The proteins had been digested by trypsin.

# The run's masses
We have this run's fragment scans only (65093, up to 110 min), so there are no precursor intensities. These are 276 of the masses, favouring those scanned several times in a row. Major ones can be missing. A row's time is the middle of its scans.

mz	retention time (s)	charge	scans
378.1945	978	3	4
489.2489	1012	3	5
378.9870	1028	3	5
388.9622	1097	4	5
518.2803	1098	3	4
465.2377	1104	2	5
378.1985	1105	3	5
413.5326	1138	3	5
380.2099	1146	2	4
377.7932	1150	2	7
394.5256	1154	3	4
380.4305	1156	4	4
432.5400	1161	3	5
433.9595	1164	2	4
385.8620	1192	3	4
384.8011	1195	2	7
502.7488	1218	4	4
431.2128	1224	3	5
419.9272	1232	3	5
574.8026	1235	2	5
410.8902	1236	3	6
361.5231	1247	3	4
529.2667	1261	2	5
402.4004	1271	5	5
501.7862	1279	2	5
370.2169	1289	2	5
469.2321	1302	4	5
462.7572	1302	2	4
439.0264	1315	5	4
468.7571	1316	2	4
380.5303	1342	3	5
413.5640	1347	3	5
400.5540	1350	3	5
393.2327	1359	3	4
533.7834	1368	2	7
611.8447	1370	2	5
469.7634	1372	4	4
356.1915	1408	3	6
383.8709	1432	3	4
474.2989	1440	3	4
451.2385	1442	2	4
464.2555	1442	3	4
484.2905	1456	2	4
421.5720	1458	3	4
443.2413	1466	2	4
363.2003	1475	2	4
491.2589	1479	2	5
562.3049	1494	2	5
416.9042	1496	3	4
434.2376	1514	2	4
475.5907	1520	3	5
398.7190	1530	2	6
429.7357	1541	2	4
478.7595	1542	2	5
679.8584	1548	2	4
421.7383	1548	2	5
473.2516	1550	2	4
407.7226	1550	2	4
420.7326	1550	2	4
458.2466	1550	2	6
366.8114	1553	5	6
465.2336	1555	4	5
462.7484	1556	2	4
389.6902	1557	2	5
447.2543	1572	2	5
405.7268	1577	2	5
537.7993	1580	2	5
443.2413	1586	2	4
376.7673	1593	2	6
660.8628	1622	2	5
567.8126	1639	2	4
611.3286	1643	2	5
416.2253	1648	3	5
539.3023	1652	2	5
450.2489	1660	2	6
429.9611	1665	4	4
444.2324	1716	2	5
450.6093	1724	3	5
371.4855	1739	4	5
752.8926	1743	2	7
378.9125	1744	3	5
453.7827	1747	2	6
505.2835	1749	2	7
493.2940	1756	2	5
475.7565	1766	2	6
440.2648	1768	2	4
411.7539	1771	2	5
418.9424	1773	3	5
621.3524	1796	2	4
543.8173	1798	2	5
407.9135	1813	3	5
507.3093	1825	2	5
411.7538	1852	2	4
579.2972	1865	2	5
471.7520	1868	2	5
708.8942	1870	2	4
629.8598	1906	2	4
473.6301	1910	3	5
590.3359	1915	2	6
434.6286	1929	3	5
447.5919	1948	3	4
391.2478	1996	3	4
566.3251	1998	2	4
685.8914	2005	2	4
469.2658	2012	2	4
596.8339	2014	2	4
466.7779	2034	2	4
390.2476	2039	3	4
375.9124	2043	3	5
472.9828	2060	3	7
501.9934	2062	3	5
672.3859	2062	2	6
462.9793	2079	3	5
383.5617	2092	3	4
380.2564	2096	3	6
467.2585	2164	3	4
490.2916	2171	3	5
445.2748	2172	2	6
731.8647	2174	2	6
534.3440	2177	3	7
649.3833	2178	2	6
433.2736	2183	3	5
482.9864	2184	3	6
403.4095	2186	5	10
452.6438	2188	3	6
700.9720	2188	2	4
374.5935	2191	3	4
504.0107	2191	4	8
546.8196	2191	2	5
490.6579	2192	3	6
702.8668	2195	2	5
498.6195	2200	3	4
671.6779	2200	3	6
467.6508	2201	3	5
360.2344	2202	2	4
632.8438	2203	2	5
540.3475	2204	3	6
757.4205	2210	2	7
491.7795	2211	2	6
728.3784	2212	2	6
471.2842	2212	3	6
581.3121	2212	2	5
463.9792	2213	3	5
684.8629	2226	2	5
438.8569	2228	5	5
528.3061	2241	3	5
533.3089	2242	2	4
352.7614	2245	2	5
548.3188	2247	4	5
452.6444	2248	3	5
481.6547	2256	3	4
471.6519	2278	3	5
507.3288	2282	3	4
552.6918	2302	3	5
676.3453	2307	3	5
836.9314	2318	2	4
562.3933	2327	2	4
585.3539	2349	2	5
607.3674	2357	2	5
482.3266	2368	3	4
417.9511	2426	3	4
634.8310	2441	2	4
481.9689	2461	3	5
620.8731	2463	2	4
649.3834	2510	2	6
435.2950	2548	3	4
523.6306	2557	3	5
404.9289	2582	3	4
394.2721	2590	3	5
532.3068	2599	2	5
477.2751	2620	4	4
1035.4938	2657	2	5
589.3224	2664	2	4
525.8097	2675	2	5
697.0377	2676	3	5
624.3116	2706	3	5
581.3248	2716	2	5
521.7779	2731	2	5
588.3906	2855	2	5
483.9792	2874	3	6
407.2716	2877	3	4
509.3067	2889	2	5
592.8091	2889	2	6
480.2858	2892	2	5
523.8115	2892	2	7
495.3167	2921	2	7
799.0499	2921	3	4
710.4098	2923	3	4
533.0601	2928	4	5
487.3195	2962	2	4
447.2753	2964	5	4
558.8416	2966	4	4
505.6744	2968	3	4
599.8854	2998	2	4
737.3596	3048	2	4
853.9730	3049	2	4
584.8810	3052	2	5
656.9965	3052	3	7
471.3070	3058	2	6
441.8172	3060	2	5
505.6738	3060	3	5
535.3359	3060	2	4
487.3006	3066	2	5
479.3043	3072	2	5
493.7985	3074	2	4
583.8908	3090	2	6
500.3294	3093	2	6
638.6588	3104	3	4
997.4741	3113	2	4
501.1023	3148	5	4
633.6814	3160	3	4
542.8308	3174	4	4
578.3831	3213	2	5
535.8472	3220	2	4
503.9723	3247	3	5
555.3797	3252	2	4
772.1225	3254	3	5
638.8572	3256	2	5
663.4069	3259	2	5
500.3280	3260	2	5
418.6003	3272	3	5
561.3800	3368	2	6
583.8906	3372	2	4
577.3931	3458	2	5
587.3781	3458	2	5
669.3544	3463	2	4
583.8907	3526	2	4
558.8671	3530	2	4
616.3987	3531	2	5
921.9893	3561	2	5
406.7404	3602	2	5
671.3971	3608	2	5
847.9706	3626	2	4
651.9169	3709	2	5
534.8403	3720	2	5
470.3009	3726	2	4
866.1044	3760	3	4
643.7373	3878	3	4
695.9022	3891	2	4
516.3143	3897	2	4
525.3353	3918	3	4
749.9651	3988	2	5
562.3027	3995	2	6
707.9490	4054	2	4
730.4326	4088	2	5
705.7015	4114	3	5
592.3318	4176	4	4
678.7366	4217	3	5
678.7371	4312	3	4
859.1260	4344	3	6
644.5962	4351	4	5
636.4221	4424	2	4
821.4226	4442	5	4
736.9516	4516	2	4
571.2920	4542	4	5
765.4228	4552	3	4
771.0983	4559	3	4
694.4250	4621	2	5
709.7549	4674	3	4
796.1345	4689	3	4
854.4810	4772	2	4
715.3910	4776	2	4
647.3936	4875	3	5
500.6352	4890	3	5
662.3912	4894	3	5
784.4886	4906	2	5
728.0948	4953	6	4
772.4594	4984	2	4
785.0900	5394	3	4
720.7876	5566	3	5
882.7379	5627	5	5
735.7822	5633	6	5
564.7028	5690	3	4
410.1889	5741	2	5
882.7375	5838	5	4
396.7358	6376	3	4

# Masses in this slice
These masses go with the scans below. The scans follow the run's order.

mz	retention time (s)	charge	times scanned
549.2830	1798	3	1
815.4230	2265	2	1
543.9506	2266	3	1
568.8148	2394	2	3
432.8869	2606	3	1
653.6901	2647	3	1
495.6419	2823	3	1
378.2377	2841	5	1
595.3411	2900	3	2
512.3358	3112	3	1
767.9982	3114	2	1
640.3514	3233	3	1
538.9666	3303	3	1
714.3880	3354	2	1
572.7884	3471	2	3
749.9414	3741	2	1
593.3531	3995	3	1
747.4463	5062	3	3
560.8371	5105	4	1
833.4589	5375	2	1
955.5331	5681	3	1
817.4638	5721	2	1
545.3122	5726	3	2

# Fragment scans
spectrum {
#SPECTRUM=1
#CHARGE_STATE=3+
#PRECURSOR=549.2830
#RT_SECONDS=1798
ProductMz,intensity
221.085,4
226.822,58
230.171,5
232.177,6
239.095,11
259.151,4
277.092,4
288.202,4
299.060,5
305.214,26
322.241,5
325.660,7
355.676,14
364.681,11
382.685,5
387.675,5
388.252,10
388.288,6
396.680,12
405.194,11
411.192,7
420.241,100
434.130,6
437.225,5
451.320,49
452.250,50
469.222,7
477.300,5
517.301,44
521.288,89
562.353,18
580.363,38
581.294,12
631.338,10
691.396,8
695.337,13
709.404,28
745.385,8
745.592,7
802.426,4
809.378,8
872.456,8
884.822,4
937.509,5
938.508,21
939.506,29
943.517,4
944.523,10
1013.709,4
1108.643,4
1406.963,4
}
Assignments:
451.32 y1
580.36 y2
709.40 y3
452.25 b1
581.29 b2
695.34 b3
809.38 b4
562.35 y2-H2O
691.40 y3-H2O
631.34 b3-CH4SO
745.39 b4-CH4SO
305.21 intact tag
Rank 1: [TMTpro]-M[Oxidation]ENNQEEK[TMTpro], probability 0.99

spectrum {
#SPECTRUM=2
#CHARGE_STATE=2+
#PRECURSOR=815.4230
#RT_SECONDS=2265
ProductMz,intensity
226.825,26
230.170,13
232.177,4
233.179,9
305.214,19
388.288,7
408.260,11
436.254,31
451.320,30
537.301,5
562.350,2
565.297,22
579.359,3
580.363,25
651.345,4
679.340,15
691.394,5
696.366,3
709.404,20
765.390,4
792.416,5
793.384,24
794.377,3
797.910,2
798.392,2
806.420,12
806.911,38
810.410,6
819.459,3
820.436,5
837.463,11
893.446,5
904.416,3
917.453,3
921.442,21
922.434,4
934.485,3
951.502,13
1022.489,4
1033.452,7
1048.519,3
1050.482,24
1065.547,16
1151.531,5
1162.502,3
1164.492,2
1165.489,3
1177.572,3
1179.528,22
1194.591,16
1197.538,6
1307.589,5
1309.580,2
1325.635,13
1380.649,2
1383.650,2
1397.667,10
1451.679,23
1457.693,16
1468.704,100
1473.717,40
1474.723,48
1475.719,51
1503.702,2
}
Relative to scan 1, this peptide measures about 16.00 Da lighter. The peaks in common include scan 1's y1, y2 and y3. Moved by the same mass: that scan's b1 to 436.25, b2 to 565.30, b3 to 679.34, b4 to 793.38.
Assignments:
451.32 y1
580.36 y2
709.40 y3
837.46 y4
951.50 y5
1065.55 y6
1194.59 y7
436.25 b1
565.30 b2
679.34 b3
793.38 b4
921.44 b5
1050.48 b6
1179.53 b7
562.35 y2-H2O
691.39 y3-H2O
819.46 y4-H2O
820.44 y4-NH3
934.49 y5-NH3
1048.52 y6-NH3
1177.57 y7-NH3
904.42 b5-NH3
1033.45 b6-NH3
1162.50 b7-NH3
408.26 a1
537.30 a2
651.35 a3
765.39 a4
893.45 a5
1022.49 a6
1151.53 a7
806.42 precursor-H2O 2+
806.91 precursor-NH3 2+
305.21 intact tag
Rank 1: [TMTpro]-MENNQEEK[TMTpro], probability 0.99

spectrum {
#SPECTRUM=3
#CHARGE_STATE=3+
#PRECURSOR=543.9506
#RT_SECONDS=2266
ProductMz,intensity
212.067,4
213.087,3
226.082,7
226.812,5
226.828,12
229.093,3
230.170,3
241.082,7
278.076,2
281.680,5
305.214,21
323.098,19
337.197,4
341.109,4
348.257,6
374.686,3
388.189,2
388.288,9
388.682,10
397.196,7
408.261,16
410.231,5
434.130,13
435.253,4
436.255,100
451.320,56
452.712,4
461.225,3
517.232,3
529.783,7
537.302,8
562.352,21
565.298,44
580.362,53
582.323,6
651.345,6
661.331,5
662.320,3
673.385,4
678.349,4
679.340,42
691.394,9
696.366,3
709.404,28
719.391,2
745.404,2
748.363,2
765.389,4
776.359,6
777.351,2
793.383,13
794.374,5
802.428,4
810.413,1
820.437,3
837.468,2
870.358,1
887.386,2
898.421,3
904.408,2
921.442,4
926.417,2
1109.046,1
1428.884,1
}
Same neutral mass as scan 2, at another charge and at about the same time. Shared peaks include that scan's b2, b3, b4, b5, y1, y2, y3 and y4.
Assignments:
451.32 y1
580.36 y2
709.40 y3
837.47 y4
436.26 b1
565.30 b2
679.34 b3
793.38 b4
921.44 b5
562.35 y2-H2O
281.68 y2-H2O 2+
691.39 y3-H2O
820.44 y4-NH3
410.23 y4-H2O 2+
661.33 b3-H2O
662.32 b3-NH3
776.36 b4-NH3
904.41 b5-NH3
408.26 a1
537.30 a2
651.35 a3
765.39 a4
229.09 int NN
305.21 intact tag
Rank 1: [TMTpro]-MENNQEEK[TMTpro], probability 0.99

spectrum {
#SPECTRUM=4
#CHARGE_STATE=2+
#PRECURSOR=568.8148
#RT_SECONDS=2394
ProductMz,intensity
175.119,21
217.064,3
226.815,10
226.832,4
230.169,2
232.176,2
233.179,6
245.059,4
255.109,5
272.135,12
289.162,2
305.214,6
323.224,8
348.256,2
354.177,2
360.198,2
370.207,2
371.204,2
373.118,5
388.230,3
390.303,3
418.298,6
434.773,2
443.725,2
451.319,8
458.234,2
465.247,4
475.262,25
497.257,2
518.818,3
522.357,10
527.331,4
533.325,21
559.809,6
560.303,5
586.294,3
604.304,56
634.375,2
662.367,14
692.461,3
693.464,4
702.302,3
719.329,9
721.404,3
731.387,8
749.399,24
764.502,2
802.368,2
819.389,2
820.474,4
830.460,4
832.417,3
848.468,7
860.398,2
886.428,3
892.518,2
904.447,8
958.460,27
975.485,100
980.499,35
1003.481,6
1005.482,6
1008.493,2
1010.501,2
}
Assignments:
175.12 y1
289.16 y2
388.23 y3
475.26 y4
604.30 y5
719.33 y6
418.30 b1
533.33 b2
662.37 b3
749.40 b4
848.47 b5
272.14 y2-NH3
371.20 y3-NH3
458.23 y4-NH3
586.29 y5-H2O
702.30 y6-NH3
731.39 b4-H2O
830.46 b5-H2O
390.30 a1
634.38 a3
721.40 a4
820.47 a5
559.81 precursor-H2O 2+
560.30 precursor-NH3 2+
305.21 intact tag
Rank 1: [TMTpro]-LDESVNR, probability 0.99

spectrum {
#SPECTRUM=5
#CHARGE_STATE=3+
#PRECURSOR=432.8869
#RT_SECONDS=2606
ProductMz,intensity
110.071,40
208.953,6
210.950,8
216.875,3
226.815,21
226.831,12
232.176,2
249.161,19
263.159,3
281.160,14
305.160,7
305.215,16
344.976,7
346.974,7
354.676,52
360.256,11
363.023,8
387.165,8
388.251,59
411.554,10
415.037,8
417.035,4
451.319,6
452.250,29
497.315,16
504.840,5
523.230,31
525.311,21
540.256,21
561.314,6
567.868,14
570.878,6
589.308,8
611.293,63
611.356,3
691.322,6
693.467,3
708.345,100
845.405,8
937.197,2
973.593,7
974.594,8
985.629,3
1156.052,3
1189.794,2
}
Assignments:
540.26 y3
611.29 y4
708.35 y5
354.68 y5 2+
845.41 y6
452.25 b1
589.31 b2
305.16 y2-NH3
523.23 y3-NH3
691.32 y5-NH3
525.31 b2-CH4SO
561.31 a2
411.55 precursor-CH4SO 3+
387.17 int PAW[Dioxidation]
110.07 immonium H
305.22 intact tag
Rank 1: [TMTpro]-M[Oxidation]HPAW[Dioxidation]FR, probability 0.90

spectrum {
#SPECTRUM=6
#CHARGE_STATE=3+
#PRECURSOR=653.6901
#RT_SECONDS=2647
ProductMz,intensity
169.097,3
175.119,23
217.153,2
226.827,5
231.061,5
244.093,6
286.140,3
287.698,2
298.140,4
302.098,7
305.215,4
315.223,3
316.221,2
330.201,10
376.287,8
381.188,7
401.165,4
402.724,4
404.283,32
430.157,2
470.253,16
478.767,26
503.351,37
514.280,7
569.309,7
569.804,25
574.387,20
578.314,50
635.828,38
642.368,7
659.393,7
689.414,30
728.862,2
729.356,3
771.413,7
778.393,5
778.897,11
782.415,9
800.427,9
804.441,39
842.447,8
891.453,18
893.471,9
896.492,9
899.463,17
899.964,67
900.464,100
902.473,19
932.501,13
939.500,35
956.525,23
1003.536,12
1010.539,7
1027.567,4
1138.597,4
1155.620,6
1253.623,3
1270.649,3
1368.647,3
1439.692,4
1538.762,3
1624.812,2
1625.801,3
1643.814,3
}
Assignments:
175.12 y1
659.39 y5
330.20 y5 2+
956.53 y8
478.77 y8 2+
1027.57 y9
514.28 y9 2+
1155.62 y10
578.31 y10 2+
1270.65 y11
635.83 y11 2+
728.86 y13 2+
778.39 y14 2+
404.28 b1
503.35 b2
574.39 b3
689.41 b4
804.44 b5
932.50 b6
1003.54 b7
642.37 y5-NH3
771.41 y6-NH3
842.45 y7-NH3
939.50 y8-NH3
470.25 y8-NH3 2+
1010.54 y9-NH3
1138.60 y10-NH3
569.31 y10-H2O 2+
569.80 y10-NH3 2+
1253.62 y11-NH3
1368.65 y12-NH3
1439.69 y13-NH3
1538.76 y14-NH3
376.29 a1
169.10 int AP
231.06 int DD
244.09 int DQ
286.14 int VAD
298.14 int PAE
302.10 int ADD
401.17 int VADD
430.16 int ADDQ
305.22 intact tag
Rank 1: [TMTpro]-VVADDQAPAEQSLRR, probability 0.99

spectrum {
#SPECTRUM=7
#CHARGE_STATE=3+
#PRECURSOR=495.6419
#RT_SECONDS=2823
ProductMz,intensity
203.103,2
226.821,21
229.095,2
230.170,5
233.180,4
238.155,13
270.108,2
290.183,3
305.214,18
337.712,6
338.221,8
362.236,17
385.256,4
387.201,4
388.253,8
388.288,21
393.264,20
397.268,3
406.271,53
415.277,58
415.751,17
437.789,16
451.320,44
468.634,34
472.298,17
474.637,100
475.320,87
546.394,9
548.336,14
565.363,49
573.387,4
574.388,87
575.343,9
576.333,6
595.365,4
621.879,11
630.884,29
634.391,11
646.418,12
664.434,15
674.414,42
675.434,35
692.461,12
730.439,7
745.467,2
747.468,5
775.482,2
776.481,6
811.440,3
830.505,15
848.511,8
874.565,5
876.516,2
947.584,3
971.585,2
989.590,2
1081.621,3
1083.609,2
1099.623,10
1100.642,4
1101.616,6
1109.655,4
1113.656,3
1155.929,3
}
Assignments: no ion series assigned
Rank 1: unknown

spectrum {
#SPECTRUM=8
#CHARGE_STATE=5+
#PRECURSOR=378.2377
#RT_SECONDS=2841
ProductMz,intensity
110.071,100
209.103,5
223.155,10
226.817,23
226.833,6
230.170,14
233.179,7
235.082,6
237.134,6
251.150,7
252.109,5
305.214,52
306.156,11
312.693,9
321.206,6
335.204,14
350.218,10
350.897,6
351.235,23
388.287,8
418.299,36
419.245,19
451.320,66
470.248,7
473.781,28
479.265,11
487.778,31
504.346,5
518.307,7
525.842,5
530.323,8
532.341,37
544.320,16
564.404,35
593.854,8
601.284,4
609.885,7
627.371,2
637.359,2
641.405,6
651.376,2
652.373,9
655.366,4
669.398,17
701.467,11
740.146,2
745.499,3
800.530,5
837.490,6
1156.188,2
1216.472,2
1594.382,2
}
Assignments:
451.32 y1
564.40 y2
701.47 y3
351.24 y3 2+
800.53 y4
525.84 y6 2+
350.90 y6 3+
609.89 y8 2+
418.30 b1
532.34 b2
669.40 b3
335.20 b3 2+
837.49 b5
419.25 b5 2+
487.78 b6 2+
544.32 b7 2+
593.85 b8 2+
652.37 b3-NH3
479.27 b6-NH3 2+
504.35 a2
641.41 a3
209.10 int AH
223.16 int HI-CO
237.13 int VH
251.15 int HI
252.11 int NH
306.16 int HPA
350.22 int HIV
518.31 int PAHIV
655.37 int PAHIVH
110.07 immonium H
305.21 intact tag
Rank 1: [TMTpro]-LNHPAHIVHLK[TMTpro], probability 0.99

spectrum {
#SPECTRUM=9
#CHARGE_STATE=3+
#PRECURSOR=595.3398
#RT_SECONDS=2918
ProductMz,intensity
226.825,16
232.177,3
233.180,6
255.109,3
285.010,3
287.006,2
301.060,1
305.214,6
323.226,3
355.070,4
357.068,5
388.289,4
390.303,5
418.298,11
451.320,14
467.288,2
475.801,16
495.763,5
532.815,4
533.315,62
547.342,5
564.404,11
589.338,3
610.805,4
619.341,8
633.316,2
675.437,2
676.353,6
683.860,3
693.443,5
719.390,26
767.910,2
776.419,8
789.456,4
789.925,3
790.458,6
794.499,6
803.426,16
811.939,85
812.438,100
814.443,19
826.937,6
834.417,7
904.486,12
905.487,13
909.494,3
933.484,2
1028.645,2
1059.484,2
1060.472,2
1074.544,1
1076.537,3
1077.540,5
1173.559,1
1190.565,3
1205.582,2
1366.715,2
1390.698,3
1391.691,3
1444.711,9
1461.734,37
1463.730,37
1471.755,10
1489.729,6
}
Assignments:
451.32 y1
564.40 y2
693.44 y3
794.50 y4
475.80 y5 2+
533.32 y6 2+
619.34 y8 2+
1366.72 y9
683.86 y9 2+
418.30 b1
547.34 b2
719.39 b4
834.42 b5
495.76 b6 2+
610.81 b8 2+
675.44 y3-H2O
467.29 y5-NH3 2+
1074.54 b7-NH3
390.30 a1
589.34 precursor-H2O 3+
305.21 intact tag
Rank 1: [TMTpro]-IEGDDRTELK[TMTpro], probability 0.99

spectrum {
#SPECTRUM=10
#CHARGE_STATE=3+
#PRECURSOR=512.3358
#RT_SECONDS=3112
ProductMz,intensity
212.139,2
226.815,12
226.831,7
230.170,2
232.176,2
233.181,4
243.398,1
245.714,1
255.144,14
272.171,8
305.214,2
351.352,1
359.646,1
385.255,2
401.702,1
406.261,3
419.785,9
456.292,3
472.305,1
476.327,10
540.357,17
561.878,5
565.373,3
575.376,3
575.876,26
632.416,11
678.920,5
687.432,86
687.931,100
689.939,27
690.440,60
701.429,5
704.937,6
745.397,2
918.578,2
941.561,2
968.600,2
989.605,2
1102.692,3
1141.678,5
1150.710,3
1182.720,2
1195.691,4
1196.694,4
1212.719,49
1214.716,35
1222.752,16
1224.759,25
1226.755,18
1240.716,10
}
Assignments:
272.17 y2
385.26 y3
456.29 y4
565.37 y7 2+
406.26 b1
419.79 b2 2+
476.33 b3 2+
540.36 b4 2+
575.88 b5 2+
632.42 b6 2+
255.14 y2-NH3
305.21 intact tag
Rank 1: [TMTpro]-TK[TMTpro]LQALPR, probability 0.99

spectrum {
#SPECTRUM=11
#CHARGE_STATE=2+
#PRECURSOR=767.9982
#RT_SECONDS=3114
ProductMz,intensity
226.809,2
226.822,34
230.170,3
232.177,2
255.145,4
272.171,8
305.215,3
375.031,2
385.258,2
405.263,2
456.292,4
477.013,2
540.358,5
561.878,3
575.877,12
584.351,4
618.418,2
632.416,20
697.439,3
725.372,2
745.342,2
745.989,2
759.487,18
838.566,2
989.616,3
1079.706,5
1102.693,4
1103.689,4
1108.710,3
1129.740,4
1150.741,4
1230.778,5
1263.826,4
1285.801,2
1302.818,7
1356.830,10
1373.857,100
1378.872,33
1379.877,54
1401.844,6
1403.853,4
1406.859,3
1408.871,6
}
Same neutral mass as scan 10, at another charge and at about the same time. Recurring here: scan 10's b4 2+, b5 2+, b6 2+, y2, y3 and y4.
Assignments:
272.17 y2
385.26 y3
456.29 y4
584.35 y5
697.44 y6
1129.74 y7
838.57 b2
1079.71 b4
540.36 b4 2+
1150.74 b5
575.88 b5 2+
1263.83 b6
632.42 b6 2+
255.15 y2-NH3
759.49 precursor-NH3 2+
305.22 intact tag
Rank 1: [TMTpro]-TK[TMTpro]LQALPR, probability 0.99

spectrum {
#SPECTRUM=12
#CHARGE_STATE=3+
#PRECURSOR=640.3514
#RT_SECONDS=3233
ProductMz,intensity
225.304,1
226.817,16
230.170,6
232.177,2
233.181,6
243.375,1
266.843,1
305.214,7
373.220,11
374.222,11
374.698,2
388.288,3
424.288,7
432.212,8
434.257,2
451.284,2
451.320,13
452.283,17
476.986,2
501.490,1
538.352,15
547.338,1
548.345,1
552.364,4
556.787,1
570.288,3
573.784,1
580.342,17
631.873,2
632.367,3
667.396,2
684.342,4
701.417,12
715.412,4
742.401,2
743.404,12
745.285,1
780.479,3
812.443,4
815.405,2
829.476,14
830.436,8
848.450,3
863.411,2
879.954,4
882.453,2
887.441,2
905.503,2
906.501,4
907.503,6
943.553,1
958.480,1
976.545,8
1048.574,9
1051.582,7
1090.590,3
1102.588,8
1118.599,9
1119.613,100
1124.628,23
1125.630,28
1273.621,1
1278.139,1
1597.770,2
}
Assignments:
451.32 y1
552.36 y2
667.40 y3
780.48 y4
943.55 y5
374.70 b4 2+
863.41 b5
432.21 b5 2+
570.29 b7 2+
684.34 b9 2+
548.35 a2
305.21 intact tag
Rank 1: [TMTpro]-RDGDDIYLDTK[TMTpro], probability 0.90

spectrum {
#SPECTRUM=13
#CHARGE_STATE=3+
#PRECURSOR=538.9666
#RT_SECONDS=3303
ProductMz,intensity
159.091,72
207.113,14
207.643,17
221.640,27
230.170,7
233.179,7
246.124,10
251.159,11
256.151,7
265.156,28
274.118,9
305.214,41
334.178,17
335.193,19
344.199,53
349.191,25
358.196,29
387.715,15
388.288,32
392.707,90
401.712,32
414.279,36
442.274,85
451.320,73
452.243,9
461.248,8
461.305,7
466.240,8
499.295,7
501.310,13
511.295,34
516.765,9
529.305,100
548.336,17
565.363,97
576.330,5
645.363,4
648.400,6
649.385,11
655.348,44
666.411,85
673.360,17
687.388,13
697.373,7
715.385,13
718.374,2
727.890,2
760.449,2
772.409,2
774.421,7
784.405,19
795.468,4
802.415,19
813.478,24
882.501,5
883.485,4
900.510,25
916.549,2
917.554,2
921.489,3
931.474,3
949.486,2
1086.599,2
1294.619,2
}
Assignments:
451.32 y1
565.36 y2
666.41 y3
813.48 y4
900.51 y5
1086.60 y6
442.27 b1
221.64 b1 2+
529.31 b2
265.16 b2 2+
715.39 b3
358.20 b3 2+
802.42 b4
401.71 b4 2+
949.49 b5
548.34 y2-NH3
648.40 y3-H2O
649.39 y3-NH3
795.47 y4-H2O
882.50 y5-H2O
883.49 y5-NH3
511.30 b2-H2O
256.15 b2-H2O 2+
697.37 b3-H2O
349.19 b3-H2O 2+
784.41 b4-H2O
392.71 b4-H2O 2+
931.47 b5-H2O
466.24 b5-H2O 2+
516.77 b6-H2O 2+
414.28 a1
501.31 a2
687.39 a3
774.42 a4
921.49 a5
246.12 int SW-CO
274.12 int SW
159.09 immonium W
305.21 intact tag
Rank 1: [TMTpro]-HSWSFTNK[TMTpro], probability 0.99

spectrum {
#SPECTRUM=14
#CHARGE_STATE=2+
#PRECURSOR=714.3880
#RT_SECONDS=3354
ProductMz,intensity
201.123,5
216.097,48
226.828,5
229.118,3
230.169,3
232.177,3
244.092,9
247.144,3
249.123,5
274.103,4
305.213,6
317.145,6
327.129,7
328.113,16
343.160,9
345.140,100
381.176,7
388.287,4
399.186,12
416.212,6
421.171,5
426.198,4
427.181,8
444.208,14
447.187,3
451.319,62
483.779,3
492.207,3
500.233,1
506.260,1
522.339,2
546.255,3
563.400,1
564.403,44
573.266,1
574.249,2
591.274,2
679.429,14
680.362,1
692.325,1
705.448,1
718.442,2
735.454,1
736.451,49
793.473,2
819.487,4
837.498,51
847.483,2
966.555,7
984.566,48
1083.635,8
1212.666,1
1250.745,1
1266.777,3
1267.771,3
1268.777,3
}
Assignments:
451.32 y1
564.40 y2
679.43 y3
736.45 y4
837.50 y5
984.57 y6
1083.64 y7
1212.67 y8
216.10 b2
345.14 b3
444.21 b4
591.27 b5
692.33 b6
718.44 y4-H2O
819.49 y5-H2O
966.56 y6-H2O
483.78 y6-H2O 2+
327.13 b3-H2O
328.11 b3-NH3
426.20 b4-H2O
427.18 b4-NH3
573.27 b5-H2O
574.25 b5-NH3
317.15 a3
416.21 a4
201.12 int EV-CO
229.12 int EV
244.09 int NE
247.14 int VF
249.12 int FT
274.10 int TGD
343.16 int NEV
421.17 int FTGD
305.21 intact tag
Rank 1: TNEVFTGDIK[TMTpro], probability 0.99

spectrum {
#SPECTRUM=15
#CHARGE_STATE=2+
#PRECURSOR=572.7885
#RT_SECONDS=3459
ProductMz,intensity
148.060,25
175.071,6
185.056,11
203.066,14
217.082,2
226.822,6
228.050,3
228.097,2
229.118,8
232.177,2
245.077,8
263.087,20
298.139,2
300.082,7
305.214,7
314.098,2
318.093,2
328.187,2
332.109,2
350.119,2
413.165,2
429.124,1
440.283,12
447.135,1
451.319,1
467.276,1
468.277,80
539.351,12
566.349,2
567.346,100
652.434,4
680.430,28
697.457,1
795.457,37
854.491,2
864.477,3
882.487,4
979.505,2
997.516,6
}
Assignments:
148.06 y1
263.09 y2
350.12 y3
468.28 b1
567.35 b2
680.43 b3
795.46 b4
882.49 b5
997.52 b6
245.08 y2-H2O
332.11 y3-H2O
447.14 y4-H2O
864.48 b5-H2O
979.51 b6-H2O
440.28 a1
539.35 a2
652.43 a3
854.49 a5
175.07 int DS-CO
185.06 int DS-H2O
203.07 int DS
229.12 int LD
300.08 int DSD-H2O
318.09 int DSD
328.19 int VLD
305.21 intact tag
Rank 1: [TMTpro]-YVLDSDE, probability 0.99

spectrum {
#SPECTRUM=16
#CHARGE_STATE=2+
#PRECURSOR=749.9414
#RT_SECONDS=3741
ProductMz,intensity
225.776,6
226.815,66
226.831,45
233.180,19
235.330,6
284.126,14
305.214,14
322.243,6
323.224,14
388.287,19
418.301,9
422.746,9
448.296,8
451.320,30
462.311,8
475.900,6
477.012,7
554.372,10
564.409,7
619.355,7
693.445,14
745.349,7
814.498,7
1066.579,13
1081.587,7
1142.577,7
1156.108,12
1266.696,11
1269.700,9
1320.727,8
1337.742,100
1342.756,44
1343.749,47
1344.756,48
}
Assignments: no ion series assigned
Rank 1: unknown

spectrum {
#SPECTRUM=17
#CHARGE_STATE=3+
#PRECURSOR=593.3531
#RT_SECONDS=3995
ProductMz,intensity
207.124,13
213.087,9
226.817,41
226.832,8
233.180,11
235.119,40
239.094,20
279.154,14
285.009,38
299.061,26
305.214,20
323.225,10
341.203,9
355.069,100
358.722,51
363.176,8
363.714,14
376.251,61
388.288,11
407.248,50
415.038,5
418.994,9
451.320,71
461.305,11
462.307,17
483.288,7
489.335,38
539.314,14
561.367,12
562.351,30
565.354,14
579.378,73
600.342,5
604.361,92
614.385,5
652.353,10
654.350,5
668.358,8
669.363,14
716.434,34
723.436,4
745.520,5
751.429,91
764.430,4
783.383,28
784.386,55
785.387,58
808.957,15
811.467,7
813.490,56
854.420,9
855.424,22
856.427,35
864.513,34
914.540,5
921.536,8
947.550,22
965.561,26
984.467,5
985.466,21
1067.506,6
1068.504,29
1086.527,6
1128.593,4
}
Assignments:
451.32 y1
579.38 y2
716.43 y3
358.72 y3 2+
813.49 y4
407.25 y4 2+
914.54 y5
376.25 b1
489.34 b2
604.36 b3
751.43 b4
864.51 b5
965.56 b6
600.34 b8 2+
561.37 y2-H2O
562.35 y2-NH3
947.55 b6-H2O
723.44 a4
207.12 int PH-CO
235.12 int PH
363.18 int PHQ
305.21 intact tag
Rank 1: [TMTpro]-ALN[Deamidated]FLTPHQK[TMTpro], probability 0.99

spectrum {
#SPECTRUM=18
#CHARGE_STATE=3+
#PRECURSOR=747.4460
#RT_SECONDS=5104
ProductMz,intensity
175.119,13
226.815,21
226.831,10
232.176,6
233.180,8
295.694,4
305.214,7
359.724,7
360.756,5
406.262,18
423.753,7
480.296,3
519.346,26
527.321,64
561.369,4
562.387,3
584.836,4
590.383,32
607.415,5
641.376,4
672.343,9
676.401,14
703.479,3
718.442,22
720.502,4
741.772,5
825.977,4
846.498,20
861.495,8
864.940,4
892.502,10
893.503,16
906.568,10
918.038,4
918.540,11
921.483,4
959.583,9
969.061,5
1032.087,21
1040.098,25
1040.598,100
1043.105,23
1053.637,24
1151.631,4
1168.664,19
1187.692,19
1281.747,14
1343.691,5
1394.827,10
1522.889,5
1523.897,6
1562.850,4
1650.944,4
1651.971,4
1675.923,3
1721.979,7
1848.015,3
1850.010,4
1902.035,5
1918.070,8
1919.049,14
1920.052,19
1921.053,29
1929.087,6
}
Assignments:
175.12 y1
607.42 y2
720.50 y3
360.76 y3 2+
906.57 y5
1053.64 y6
527.32 y6 2+
1168.66 y7
584.84 y7 2+
1281.75 y8
641.38 y8 2+
1394.83 y9
1522.89 y10
1650.94 y11
825.98 y11 2+
1721.98 y12
861.50 y12 2+
918.04 y13 2+
406.26 b1
519.35 b2
590.38 b3
718.44 b4
846.50 b5
959.58 b6
1187.69 b8
703.48 y3-NH3
1151.63 y7-NH3
562.39 a3
741.77 precursor-NH3 3+
305.21 intact tag
1523.90 y10 M+1
Rank 1: [TMTpro]-TLAQQLIDFGEIK[TMTpro]R, probability 0.99

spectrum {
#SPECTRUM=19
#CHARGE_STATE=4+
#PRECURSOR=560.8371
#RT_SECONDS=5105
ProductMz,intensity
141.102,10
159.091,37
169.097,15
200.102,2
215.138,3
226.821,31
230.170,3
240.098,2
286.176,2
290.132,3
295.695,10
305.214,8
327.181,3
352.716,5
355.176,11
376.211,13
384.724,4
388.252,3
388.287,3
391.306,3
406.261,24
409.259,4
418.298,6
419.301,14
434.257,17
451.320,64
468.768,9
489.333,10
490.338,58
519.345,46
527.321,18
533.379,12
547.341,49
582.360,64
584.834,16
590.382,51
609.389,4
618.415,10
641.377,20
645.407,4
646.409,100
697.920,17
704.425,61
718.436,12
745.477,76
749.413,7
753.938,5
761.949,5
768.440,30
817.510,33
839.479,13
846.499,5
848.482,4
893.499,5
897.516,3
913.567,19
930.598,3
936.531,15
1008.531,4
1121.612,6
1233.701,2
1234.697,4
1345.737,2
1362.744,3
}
The same neutral mass as scan 18, in a different charge state and at about the same time. Shared peaks include that scan's b1, b2, b3, b4, b5, y6 2+, y7 2+ and y8 2+.
Assignments:
527.32 y6 2+
584.83 y7 2+
641.38 y8 2+
697.92 y9 2+
761.95 y10 2+
406.26 b1
519.35 b2
590.38 b3
718.44 b4
846.50 b5
305.21 intact tag
Rank 1: [TMTpro]-TLAQQLIDFGEIK[TMTpro]R, probability 0.99

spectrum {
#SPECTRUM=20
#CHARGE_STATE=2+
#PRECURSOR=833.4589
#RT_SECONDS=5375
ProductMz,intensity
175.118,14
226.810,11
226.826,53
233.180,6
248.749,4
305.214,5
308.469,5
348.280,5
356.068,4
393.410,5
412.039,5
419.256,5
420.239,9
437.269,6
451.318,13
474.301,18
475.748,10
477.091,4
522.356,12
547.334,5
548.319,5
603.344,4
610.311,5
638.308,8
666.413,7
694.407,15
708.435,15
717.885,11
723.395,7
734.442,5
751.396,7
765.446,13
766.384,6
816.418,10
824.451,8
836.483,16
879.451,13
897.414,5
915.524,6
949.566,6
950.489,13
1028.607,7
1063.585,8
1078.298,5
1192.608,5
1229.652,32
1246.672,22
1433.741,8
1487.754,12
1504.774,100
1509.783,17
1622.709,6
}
Assignments:
175.12 y1
474.30 y4
603.34 y5
915.52 y8
1028.61 y9
1246.67 y10
420.24 b1
638.31 b2
751.40 b3
879.45 b4
950.49 b5
1192.61 b7
1229.65 y10-NH3
610.31 a2
723.40 a3
824.45 precursor-H2O 2+
305.21 intact tag
Rank 1: [TMTpro]-DW[Dioxidation]LQAIESVIR, probability 0.90

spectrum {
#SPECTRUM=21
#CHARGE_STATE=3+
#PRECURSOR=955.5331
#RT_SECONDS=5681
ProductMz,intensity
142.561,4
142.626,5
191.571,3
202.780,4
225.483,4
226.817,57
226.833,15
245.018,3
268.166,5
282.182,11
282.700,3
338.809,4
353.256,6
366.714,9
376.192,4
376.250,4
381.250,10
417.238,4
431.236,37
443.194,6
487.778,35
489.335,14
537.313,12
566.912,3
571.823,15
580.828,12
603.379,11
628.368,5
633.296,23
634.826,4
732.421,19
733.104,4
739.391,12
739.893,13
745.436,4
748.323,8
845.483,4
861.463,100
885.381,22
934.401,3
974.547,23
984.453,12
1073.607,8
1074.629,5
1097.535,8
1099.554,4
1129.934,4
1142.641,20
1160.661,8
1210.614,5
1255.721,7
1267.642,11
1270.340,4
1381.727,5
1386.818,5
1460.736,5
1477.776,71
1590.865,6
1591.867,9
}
Assignments:
376.19 y3
633.30 y5
748.32 y6
885.38 y7
443.19 y7 2+
984.45 y8
1097.54 y9
1210.61 y10
1267.64 y11
1477.78 y13
739.39 y13 2+
1590.87 y14
376.25 b1
489.34 b2
603.38 b3
732.42 b4
861.46 b5
974.55 b6
1073.61 b7
1386.82 b10
1142.64 b8-H2O
1255.72 b9-H2O
268.17 int PLG
381.25 int LPLG
739.89 y13 2+ M+1
1591.87 y14 M+1
Rank 1: [TMTpro]-AINEEIVSLLPLGLLVHDQESNR picked at isotope +1, probability 0.99

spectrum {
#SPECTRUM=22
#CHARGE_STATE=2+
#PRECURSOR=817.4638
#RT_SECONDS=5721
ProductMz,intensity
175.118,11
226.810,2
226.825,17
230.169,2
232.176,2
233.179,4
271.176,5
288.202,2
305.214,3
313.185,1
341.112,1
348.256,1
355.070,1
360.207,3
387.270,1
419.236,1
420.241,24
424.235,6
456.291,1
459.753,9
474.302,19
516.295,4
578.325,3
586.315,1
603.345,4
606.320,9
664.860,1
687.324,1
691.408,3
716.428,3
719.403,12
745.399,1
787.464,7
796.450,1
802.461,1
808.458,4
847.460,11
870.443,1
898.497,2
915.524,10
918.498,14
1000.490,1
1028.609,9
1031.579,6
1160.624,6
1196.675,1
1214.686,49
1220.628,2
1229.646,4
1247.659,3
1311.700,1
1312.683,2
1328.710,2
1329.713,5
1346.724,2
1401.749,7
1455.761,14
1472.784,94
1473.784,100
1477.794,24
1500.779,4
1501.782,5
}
Relative to scan 20, the neutral mass is about 31.99 Da lighter. Recurring here: that scan's b1, y1, y4, y5, y8 and y9. Moved by the same mass: that scan's b2 to 606.32, b3 to 719.40, b4 to 847.46, b5 to 918.50, b7 to 1160.62.
Assignments:
175.12 y1
288.20 y2
387.27 y3
474.30 y4
603.35 y5
716.43 y6
787.46 y7
915.52 y8
1028.61 y9
1214.69 y10
420.24 b1
606.32 b2
719.40 b3
847.46 b4
918.50 b5
1031.58 b6
1160.62 b7
1247.66 b8
1346.72 b9
271.18 y2-NH3
456.29 y4-H2O
586.32 y5-NH3
898.50 y8-NH3
1196.68 y10-H2O
1229.65 b8-H2O
1328.71 b9-H2O
578.33 a2
691.41 a3
808.46 precursor-H2O 2+
313.19 int LQA
305.21 intact tag
Rank 1: [TMTpro]-DWLQAIESVIR, probability 0.99

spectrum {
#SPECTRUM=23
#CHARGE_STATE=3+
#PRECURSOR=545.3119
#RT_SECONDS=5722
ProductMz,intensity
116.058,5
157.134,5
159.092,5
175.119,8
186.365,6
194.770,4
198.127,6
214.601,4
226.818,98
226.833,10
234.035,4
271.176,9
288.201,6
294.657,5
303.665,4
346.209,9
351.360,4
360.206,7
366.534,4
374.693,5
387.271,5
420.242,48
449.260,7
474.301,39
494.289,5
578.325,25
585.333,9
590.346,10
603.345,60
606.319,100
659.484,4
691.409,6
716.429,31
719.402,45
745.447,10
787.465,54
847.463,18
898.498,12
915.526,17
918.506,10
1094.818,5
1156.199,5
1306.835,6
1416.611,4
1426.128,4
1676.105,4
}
The same neutral mass as scan 22, in a different charge state and at about the same time. Recurring here: scan 22's y1, y2, y3, y4, y5, y6, y7 and y8.
Assignments:
175.12 y1
288.20 y2
387.27 y3
474.30 y4
603.35 y5
716.43 y6
787.47 y7
915.53 y8
420.24 b1
606.32 b2
719.40 b3
847.46 b4
918.51 b5
271.18 y2-NH3
585.33 y5-H2O
898.50 y8-NH3
449.26 y8-H2O 2+
578.33 a2
691.41 a3
159.09 immonium W
Rank 1: [TMTpro]-DWLQAIESVIR, probability 0.99

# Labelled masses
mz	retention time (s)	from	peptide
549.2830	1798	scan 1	[TMTpro]-M[Oxidation]ENNQEEK[TMTpro]
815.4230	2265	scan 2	[TMTpro]-MENNQEEK[TMTpro]
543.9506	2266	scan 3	[TMTpro]-MENNQEEK[TMTpro]
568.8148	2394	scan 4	[TMTpro]-LDESVNR
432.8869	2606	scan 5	[TMTpro]-M[Oxidation]HPAW[Dioxidation]FR
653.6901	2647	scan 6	[TMTpro]-VVADDQAPAEQSLRR
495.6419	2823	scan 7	unlabelled
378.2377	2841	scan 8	[TMTpro]-LNHPAHIVHLK[TMTpro]
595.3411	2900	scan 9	[TMTpro]-IEGDDRTELK[TMTpro]
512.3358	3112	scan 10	[TMTpro]-TK[TMTpro]LQALPR
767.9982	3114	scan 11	[TMTpro]-TK[TMTpro]LQALPR
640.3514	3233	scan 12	[TMTpro]-RDGDDIYLDTK[TMTpro]
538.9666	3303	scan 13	[TMTpro]-HSWSFTNK[TMTpro]
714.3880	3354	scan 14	TNEVFTGDIK[TMTpro]
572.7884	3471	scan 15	[TMTpro]-YVLDSDE
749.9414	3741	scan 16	unlabelled
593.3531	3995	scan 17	[TMTpro]-ALN[Deamidated]FLTPHQK[TMTpro]
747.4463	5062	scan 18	[TMTpro]-TLAQQLIDFGEIK[TMTpro]R
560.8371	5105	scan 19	[TMTpro]-TLAQQLIDFGEIK[TMTpro]R
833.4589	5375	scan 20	[TMTpro]-DW[Dioxidation]LQAIESVIR
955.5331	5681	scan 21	[TMTpro]-AINEEIVSLLPLGLLVHDQESNR picked at isotope +1
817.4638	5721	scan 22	[TMTpro]-DWLQAIESVIR
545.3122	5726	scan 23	[TMTpro]-DWLQAIESVIR